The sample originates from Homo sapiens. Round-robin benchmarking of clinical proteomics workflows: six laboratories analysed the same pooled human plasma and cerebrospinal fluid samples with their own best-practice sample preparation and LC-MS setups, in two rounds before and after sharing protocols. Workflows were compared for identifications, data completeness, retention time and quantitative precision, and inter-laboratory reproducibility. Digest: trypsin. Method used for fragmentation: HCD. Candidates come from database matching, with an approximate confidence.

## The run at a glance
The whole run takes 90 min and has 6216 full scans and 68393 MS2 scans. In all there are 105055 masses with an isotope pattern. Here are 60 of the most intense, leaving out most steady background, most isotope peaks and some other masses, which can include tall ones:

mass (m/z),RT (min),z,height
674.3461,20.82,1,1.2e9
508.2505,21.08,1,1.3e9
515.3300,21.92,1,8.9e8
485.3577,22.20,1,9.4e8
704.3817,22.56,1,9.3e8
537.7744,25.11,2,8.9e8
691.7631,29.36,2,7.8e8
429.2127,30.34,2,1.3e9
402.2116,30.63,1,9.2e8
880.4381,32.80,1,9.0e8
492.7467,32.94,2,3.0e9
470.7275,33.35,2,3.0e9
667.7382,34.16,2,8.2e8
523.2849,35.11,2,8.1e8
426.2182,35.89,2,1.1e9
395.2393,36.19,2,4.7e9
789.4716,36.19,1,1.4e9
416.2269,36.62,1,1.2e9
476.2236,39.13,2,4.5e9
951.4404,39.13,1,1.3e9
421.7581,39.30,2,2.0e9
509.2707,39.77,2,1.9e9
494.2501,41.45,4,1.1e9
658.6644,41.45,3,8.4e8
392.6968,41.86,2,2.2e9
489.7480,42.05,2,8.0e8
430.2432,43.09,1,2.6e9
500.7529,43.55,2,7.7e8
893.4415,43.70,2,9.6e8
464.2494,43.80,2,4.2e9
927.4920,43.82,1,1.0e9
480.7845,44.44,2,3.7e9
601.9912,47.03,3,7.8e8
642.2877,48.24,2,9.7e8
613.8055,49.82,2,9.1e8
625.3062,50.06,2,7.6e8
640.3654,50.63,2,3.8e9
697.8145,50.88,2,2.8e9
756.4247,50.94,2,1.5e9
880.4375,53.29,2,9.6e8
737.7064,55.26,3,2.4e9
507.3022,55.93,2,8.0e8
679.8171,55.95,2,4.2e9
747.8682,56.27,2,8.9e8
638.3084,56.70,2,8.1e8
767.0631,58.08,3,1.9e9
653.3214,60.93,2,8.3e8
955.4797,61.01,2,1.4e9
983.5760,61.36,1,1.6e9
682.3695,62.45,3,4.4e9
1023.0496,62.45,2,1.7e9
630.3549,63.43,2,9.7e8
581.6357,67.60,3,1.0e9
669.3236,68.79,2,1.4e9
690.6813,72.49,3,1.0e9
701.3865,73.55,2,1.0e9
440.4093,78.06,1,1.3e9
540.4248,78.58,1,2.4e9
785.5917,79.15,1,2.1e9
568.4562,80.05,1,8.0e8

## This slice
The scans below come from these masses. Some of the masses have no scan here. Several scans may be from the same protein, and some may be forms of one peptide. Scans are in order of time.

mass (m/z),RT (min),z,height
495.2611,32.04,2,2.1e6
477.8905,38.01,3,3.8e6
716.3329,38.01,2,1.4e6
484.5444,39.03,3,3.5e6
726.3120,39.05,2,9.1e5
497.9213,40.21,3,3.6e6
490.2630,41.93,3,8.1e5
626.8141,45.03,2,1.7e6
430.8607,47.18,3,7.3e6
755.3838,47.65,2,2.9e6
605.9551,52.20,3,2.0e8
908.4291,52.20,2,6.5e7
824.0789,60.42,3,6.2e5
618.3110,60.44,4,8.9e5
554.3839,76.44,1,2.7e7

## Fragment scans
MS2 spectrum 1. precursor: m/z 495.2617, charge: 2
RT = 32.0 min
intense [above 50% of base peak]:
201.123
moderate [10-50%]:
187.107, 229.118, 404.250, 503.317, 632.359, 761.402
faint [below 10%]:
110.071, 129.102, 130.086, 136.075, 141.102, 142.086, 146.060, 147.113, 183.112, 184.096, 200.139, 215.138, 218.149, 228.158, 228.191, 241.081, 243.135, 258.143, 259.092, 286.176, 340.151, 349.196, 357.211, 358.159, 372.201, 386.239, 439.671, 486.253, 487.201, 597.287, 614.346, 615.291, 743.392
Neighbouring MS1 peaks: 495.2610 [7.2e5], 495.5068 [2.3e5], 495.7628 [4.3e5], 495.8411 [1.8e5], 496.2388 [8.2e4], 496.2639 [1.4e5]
Possible sequences:
1. DLEEVK(cm)AK (75%)
Peak identities:
* 201.123 = a2
* 761.402 = y6
* 229.118 = b2
* 632.359 = y5
* 404.250 = y3
* 503.317 = y4
* 743.392 = y6-H2O
* 372.201 = y6-H2O++
* 218.149 = y2
* 259.092 = int EE
* 358.159 = b3
* 147.113 = y1
* 614.346 = y5-H2O
* 129.102 = y1-H2O
* 286.176 = int VK(cm)
* 130.086 = y1-NH3
* 386.239 = y3-H2O
* 243.135 = int LE
* 215.138 = int LE-CO
* 486.253 = p-H2O++
* 200.139 = y2-H2O
* 487.201 = b4
* 258.143 = int K(cm)A
* 357.211 = int VK(cm)A
* 241.081 = int EE-H2O
* 340.151 = b3-H2O

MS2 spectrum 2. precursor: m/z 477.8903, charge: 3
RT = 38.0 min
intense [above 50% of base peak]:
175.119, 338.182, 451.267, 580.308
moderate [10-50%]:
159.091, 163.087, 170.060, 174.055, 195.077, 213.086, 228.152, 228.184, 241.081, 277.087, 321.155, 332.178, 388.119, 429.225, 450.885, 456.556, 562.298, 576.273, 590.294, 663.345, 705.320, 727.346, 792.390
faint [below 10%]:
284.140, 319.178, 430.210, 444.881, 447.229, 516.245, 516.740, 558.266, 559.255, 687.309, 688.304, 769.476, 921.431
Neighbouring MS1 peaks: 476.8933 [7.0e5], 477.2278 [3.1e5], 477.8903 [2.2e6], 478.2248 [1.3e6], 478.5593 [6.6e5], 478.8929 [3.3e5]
Possible sequences:
1. KW(kyn)QEEM(ox)ELYR (85%)
Peak identities:
* 580.308 = y4
* 338.182 = y2
* 451.267 = y3
* 175.119 = y1
* 562.298 = y4-H2O
* 663.345 = y5-CH4SO
* 321.155 = y2-NH3
* 159.091 = Imm-W
* 727.346 = y5
* 705.320 = b5
* 792.390 = y6-CH4SO
* 429.225 = b3-H2O
* 277.087 = int EM(ox)
* 576.273 = b4
* 456.556 = p-CH4SO+++
* 447.229 = b3
* 558.266 = b4-H2O
* 430.210 = b3-NH3
* 921.431 = y7-CH4SO
* 319.178 = b2
* 559.255 = b4-NH3
* 687.309 = b5-H2O

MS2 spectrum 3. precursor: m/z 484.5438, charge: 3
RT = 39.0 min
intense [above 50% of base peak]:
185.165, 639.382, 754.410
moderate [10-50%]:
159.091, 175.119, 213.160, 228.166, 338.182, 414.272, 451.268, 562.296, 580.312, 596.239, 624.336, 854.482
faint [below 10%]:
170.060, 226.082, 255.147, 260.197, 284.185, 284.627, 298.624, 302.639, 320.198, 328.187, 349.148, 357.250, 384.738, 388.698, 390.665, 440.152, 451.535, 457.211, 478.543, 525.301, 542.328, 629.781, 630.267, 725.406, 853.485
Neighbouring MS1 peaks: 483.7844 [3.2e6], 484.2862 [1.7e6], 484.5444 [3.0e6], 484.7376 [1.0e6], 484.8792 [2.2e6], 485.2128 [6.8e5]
Against scan 2, the neutral mass is about 19.96 Da heavier. Recurring here: scan 2's y1, y2, y3 and y4. Shifted by that mass: scan 2's b4 to 596.239.
Possible sequences:
1. KWQEEM(ox)ELYR and an aluminium ion in place of three protons (+23.958 Da), position not fixed by the fragments (90%)
Peak identities:
* 451.268 = y3
* 338.182 = y2
* 175.119 = y1
* 580.312 = y4
* 562.296 = y4-H2O
* 159.091 = Imm-W
* 596.239 = b4
* 478.543 = p-H2O+++
* 298.624 = b4++

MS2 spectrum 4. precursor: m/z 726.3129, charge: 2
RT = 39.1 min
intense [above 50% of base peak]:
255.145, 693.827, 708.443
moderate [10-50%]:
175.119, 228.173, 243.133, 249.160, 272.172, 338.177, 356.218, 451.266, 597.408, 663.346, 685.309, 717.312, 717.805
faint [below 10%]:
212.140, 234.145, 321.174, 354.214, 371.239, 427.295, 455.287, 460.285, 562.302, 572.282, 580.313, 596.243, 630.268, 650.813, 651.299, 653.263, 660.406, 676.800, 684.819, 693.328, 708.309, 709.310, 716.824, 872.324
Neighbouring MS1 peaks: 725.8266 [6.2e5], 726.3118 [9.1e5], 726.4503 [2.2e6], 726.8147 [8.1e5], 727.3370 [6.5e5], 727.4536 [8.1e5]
The same neutral mass as scan 3, in a different charge state and at about the same time. The peaks in common include scan 3's b4, y1, y2, y3 and y4.
Possible sequences:
1. KWQEEM(ox)ELYR with an aluminium ion in place of three protons (+23.958 Da) (unlocalised) (85%)
Peak identities:
* 175.119 = y1
* 338.177 = y2
* 451.266 = y3
* 717.312 = p-H2O++
* 663.346 = y5-CH4SO
* 717.805 = p-NH3++
* 562.302 = y4-H2O
* 596.243 = b4
* 872.324 = b6
* 580.313 = y4
* 653.263 = y9-H2O++

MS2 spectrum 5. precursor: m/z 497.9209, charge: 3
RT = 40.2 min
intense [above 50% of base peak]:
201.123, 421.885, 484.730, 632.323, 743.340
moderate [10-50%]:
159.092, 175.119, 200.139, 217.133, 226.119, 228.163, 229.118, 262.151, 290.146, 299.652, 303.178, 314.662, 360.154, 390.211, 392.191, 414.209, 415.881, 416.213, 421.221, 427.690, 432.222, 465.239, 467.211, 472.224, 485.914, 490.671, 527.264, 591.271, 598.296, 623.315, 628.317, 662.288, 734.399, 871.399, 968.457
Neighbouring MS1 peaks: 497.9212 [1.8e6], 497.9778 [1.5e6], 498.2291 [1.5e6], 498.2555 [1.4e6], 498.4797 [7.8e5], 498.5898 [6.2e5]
Possible sequences:
1. VEPLRAELQEGAR, carrying an aluminium ion in place of three protons (+23.958 Da) at an undetermined site (40%)
Peak identities:
* 201.123 = a2
* 421.885 = y11+++
* 632.323 = y11++
* 303.178 = y3
* 175.119 = y1
* 414.209 = y4-H2O
* 623.315 = y11-H2O++
* 229.118 = b2
* 432.222 = y4

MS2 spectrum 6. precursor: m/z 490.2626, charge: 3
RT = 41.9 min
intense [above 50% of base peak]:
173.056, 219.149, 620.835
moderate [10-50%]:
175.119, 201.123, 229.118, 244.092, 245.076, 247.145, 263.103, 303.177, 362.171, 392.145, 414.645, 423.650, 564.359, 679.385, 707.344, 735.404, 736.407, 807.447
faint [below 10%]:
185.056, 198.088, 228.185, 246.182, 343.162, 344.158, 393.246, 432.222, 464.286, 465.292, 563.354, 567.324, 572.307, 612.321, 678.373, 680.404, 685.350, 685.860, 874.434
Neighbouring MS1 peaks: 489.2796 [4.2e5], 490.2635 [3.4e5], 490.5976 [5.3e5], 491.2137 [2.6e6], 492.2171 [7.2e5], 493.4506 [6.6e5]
Possible sequences:
1. VEPLRAELQ(deam)EGAR (95%)
Peak identities:
* 620.835 = y11++
* 201.123 = a2
* 229.118 = b2
* 303.177 = y3
* 175.119 = y1
* 432.222 = y4
* 685.350 = y12++
* 874.434 = y8
* 612.321 = b11++
* 572.307 = y10++
* 680.404 = int PLRAEL
* 567.324 = int PLRAE

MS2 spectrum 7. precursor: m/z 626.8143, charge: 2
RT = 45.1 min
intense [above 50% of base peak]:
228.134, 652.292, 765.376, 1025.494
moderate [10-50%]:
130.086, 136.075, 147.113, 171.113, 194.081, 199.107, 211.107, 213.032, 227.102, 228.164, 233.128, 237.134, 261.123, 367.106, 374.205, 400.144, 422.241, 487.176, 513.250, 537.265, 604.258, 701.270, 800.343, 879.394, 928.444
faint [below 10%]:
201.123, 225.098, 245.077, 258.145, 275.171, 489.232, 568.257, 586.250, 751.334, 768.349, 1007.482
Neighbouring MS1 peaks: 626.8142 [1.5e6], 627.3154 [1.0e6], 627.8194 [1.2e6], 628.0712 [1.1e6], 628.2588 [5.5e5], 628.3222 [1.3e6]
Possible sequences:
1. VQPYLDDFQK (99%)
Peak identities:
* 1025.494 = y8
* 652.292 = y5
* 228.134 = b2
* 765.376 = y6
* 211.107 = b2-NH3
* 233.128 = int PY-CO
* 537.265 = y4
* 261.123 = int PY
* 928.444 = y7
* 147.113 = y1
* 130.086 = y1-NH3
* 422.241 = y3
* 136.075 = Imm-Y
* 604.258 = int PYLDD
* 513.250 = y8++
* 374.205 = int PYL
* 751.334 = int PYLDDF
* 258.145 = y2-NH3
* 275.171 = y2
* 1007.482 = y8-H2O
* 489.232 = int PYLD

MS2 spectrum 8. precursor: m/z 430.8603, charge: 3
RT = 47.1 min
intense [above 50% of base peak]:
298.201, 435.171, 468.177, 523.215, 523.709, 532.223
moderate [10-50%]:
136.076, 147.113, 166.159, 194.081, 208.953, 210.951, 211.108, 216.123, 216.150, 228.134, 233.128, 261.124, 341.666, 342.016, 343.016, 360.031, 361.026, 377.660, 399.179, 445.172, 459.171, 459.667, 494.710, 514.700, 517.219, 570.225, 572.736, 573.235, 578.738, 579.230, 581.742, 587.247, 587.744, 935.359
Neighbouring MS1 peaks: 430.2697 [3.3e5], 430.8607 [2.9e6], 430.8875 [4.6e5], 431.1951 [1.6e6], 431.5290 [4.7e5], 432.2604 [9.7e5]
Possible sequences: no peptide assigned

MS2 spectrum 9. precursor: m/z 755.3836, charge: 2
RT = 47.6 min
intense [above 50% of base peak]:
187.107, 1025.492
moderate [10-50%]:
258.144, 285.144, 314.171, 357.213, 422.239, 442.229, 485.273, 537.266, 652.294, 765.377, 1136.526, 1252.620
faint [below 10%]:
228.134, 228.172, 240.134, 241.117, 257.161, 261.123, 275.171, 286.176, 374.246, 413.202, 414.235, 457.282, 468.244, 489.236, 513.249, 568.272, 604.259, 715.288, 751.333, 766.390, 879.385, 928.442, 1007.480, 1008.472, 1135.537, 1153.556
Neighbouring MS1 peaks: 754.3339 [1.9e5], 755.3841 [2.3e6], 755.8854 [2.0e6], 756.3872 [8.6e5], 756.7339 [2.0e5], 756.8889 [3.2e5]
Relative to scan 7, this peptide measures about 257.14 Da heavier. Shared peaks include that scan's y2, y3, y4, y5, y6, y7, y8 and y8++. Shifted by that mass: that scan's b2 to 485.273 (b4 here).
Possible sequences:
1. AK(cm)VQPYLDDFQK (70%)
Peak identities:
* 1025.492 = y8
* 258.144 = b2
* 357.213 = b3
* 1136.526 = y9-NH3
* 1252.620 = y10
* 485.273 = b4
* 422.239 = y3
* 652.294 = y5
* 537.266 = y4
* 765.377 = y6
* 604.259 = int PYLDD
* 1135.537 = y9-H2O
* 240.134 = b2-H2O
* 928.442 = y7
* 261.123 = int PY
* 228.134 = int VQ
* 489.236 = int PYLD
* 1008.472 = y8-NH3
* 751.333 = int PYLDDF
* 1153.556 = y9
* 568.272 = y9-H2O++
* 275.171 = y2
* 414.235 = int K(cm)VQ
* 241.117 = b2-NH3
* 1007.480 = y8-H2O
* 468.244 = b4-NH3
* 513.249 = y8++
* 286.176 = int K(cm)V
* 257.161 = y2-H2O

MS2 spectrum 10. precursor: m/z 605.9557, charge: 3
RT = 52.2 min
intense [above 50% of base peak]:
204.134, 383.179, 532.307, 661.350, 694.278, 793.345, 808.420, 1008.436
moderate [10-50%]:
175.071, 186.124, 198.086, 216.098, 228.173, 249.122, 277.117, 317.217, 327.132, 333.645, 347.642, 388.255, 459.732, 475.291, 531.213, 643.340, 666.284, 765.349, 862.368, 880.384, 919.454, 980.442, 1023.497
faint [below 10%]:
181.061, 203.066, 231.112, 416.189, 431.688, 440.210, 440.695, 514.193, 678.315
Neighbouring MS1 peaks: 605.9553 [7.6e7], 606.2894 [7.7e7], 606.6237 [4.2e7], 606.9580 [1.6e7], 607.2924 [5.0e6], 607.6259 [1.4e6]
Possible sequences:
1. DSGRDYVSQFEGSALGK (99%)
Peak identities:
* 694.278 = b6
* 793.345 = b7
* 532.307 = y6
* 808.420 = y8
* 661.350 = y7
* 204.134 = y2
* 1008.436 = b9
* 765.349 = a7
* 862.368 = b8-H2O
* 216.098 = int SQ
* 317.217 = y3
* 880.384 = b8
* 531.213 = b5
* 919.454 = y9-NH3
* 980.442 = a9
* 666.284 = a6
* 643.340 = y7-H2O
* 388.255 = y4
* 175.071 = a2
* 198.086 = int SQ-H2O
* 277.117 = int FE
* 347.642 = b6++
* 249.122 = int FE-CO
* 186.124 = y2-H2O
* 475.291 = y5
* 459.732 = y9-H2O++
* 440.695 = b8++
* 431.688 = b8-H2O++
* 514.193 = b5-NH3
* 416.189 = b4
* 203.066 = b2

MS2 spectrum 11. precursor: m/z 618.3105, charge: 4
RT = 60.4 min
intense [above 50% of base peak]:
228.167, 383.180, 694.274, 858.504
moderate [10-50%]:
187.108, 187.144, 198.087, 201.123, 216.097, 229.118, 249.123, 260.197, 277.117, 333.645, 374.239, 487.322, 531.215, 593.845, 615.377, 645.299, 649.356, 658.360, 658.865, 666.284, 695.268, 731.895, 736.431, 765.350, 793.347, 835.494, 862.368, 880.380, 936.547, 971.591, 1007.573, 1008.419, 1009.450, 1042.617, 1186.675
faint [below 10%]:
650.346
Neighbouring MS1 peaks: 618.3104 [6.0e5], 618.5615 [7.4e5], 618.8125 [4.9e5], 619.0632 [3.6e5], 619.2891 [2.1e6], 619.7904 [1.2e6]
Relative to scan 10, this peptide measures about 654.37 Da heavier. Recurring here: scan 10's b5, b6, b7, b8 and b9. Shifted by that mass: scan 10's y2 to 858.504 (y7 here), y3 to 971.591 (y8 here), y4 to 1042.617 (y9 here), y6 to 1186.675 (y11 here).
Possible sequences:
1. DSGRDYVSQFEGSALGK(cm)QLNLK (75%)
Peak identities:
* 858.504 = y7
* 694.274 = b6
* 793.347 = b7
* 971.591 = y8
* 1008.419 = b9
* 216.097 = int SQ
* 765.350 = a7
* 249.123 = int FE-CO
* 1186.675 = y11
* 531.215 = b5
* 862.368 = b8-H2O
* 593.845 = y11++
* 487.322 = y4
* 198.087 = int SQ-H2O
* 880.380 = b8
* 1042.617 = y9
* 731.895 = y13++
* 374.239 = y3
* 615.377 = y5
* 658.865 = y12++ 13C
* 649.356 = y12-H2O++
* 277.117 = int FE
* 187.108 = int VS
* 666.284 = a6
* 260.197 = y2
* 658.360 = y12++

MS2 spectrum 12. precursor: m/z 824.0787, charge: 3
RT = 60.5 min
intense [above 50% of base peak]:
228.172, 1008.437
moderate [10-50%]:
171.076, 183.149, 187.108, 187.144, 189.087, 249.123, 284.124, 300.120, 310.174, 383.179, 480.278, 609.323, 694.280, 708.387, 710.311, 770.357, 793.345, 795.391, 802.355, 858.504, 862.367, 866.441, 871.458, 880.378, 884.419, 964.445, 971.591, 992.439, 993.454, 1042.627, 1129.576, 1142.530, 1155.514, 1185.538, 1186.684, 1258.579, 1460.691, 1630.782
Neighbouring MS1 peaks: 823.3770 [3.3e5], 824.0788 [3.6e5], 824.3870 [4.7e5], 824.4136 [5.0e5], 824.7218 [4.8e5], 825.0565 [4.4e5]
Possible sequences:
1. DSGRDYVSQFEGSALGK(cm)QLNLK (30%)
2. DSGRDYVSQFEGSALGKQLNLK(cm) (10%)
Peak identities (best match):
* 1008.437 = b9
* 793.345 = b7
* 858.504 = y7
* 1186.684 = y11
* 880.378 = b8
* 971.591 = y8
* 1042.627 = y9
* 862.367 = b8-H2O
* 694.280 = b6
* 1155.514 = b10

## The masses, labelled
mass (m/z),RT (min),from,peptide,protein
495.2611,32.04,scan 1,DLEEVK(cm)AK (uncertain),"APOA1, if the peptide is right"
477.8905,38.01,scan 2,KW(kyn)QEEM(ox)ELYR,APOA1
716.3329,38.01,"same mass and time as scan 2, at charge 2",KW(kyn)QEEM(ox)ELYR,APOA1
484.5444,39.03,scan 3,"KWQEEM(ox)ELYR and an aluminium ion in place of three protons (+23.958 Da), position not fixed by the fragments",APOA1
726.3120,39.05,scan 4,"KWQEEM(ox)ELYR and an aluminium ion in place of three protons (+23.958 Da), position not fixed by the fragments",APOA1
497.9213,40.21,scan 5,"VEPLRAELQEGAR plus an aluminium ion in place of three protons (+23.958 Da), site not determined (only a guess)","APOA1, if the peptide is right"
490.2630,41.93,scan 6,VEPLRAELQ(deam)EGAR,APOA1
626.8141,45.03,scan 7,VQPYLDDFQK,APOA1
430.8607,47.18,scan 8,unknown,-
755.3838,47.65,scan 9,AK(cm)VQPYLDDFQK (uncertain),"APOA1, if the peptide is right"
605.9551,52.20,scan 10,DSGRDYVSQFEGSALGK,APOA1
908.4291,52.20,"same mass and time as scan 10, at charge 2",DSGRDYVSQFEGSALGK,APOA1
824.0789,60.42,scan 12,DSGRDYVSQFEGSALGK(cm)QLNLK (only a guess),"APOA1, if the peptide is right"
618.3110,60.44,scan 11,DSGRDYVSQFEGSALGK(cm)QLNLK (uncertain),"APOA1, if the peptide is right"
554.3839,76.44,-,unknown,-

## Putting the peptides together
- Scans 2, 3, 4, 6, 7 and 10: 4 peptides of Apolipoprotein A-I (APOA1, P02647). These scans cover residues 48-64, 121-140 and 143-155 of its 267 residues. Scans 1, 5, 9, 11 and 12 may belong here too.